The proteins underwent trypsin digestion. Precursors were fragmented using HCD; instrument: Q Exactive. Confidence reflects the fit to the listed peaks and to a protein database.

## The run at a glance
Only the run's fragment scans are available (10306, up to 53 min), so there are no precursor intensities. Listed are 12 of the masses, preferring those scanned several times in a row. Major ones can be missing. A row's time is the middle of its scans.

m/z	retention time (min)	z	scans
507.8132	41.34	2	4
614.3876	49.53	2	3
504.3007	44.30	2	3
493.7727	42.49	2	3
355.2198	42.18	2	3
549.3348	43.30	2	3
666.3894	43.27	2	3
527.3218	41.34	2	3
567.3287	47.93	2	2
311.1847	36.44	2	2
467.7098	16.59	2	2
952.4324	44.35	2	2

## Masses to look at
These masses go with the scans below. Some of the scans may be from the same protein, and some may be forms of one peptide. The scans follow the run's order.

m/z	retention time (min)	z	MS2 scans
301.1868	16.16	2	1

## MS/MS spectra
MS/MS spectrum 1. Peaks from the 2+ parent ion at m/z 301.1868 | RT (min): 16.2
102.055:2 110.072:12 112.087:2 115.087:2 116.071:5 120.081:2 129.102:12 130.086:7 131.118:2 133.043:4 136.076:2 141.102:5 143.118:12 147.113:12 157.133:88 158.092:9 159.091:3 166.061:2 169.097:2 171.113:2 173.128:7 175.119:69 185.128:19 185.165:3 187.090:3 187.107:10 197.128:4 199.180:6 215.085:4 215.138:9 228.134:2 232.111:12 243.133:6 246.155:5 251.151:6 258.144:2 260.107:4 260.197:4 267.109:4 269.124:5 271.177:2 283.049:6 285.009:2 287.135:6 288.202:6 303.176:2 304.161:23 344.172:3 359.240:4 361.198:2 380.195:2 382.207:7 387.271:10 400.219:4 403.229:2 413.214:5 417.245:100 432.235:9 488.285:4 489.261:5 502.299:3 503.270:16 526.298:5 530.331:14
Peak annotations: 147.113 y1+ +K | 417.245 y5+ | 488.285 y6+ +A | 185.128 b2+ +LA | 129.102 y1-H2O+ | 130.086 y1-NH3+ | 187.107 y2-NH3+ | 400.219 y5-NH3+ | 157.133 a2+ | 228.134 internal-AGV
Candidate: LAGVGGK [uncertain]

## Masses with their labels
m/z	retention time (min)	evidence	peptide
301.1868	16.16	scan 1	LAGVGGK (uncertain)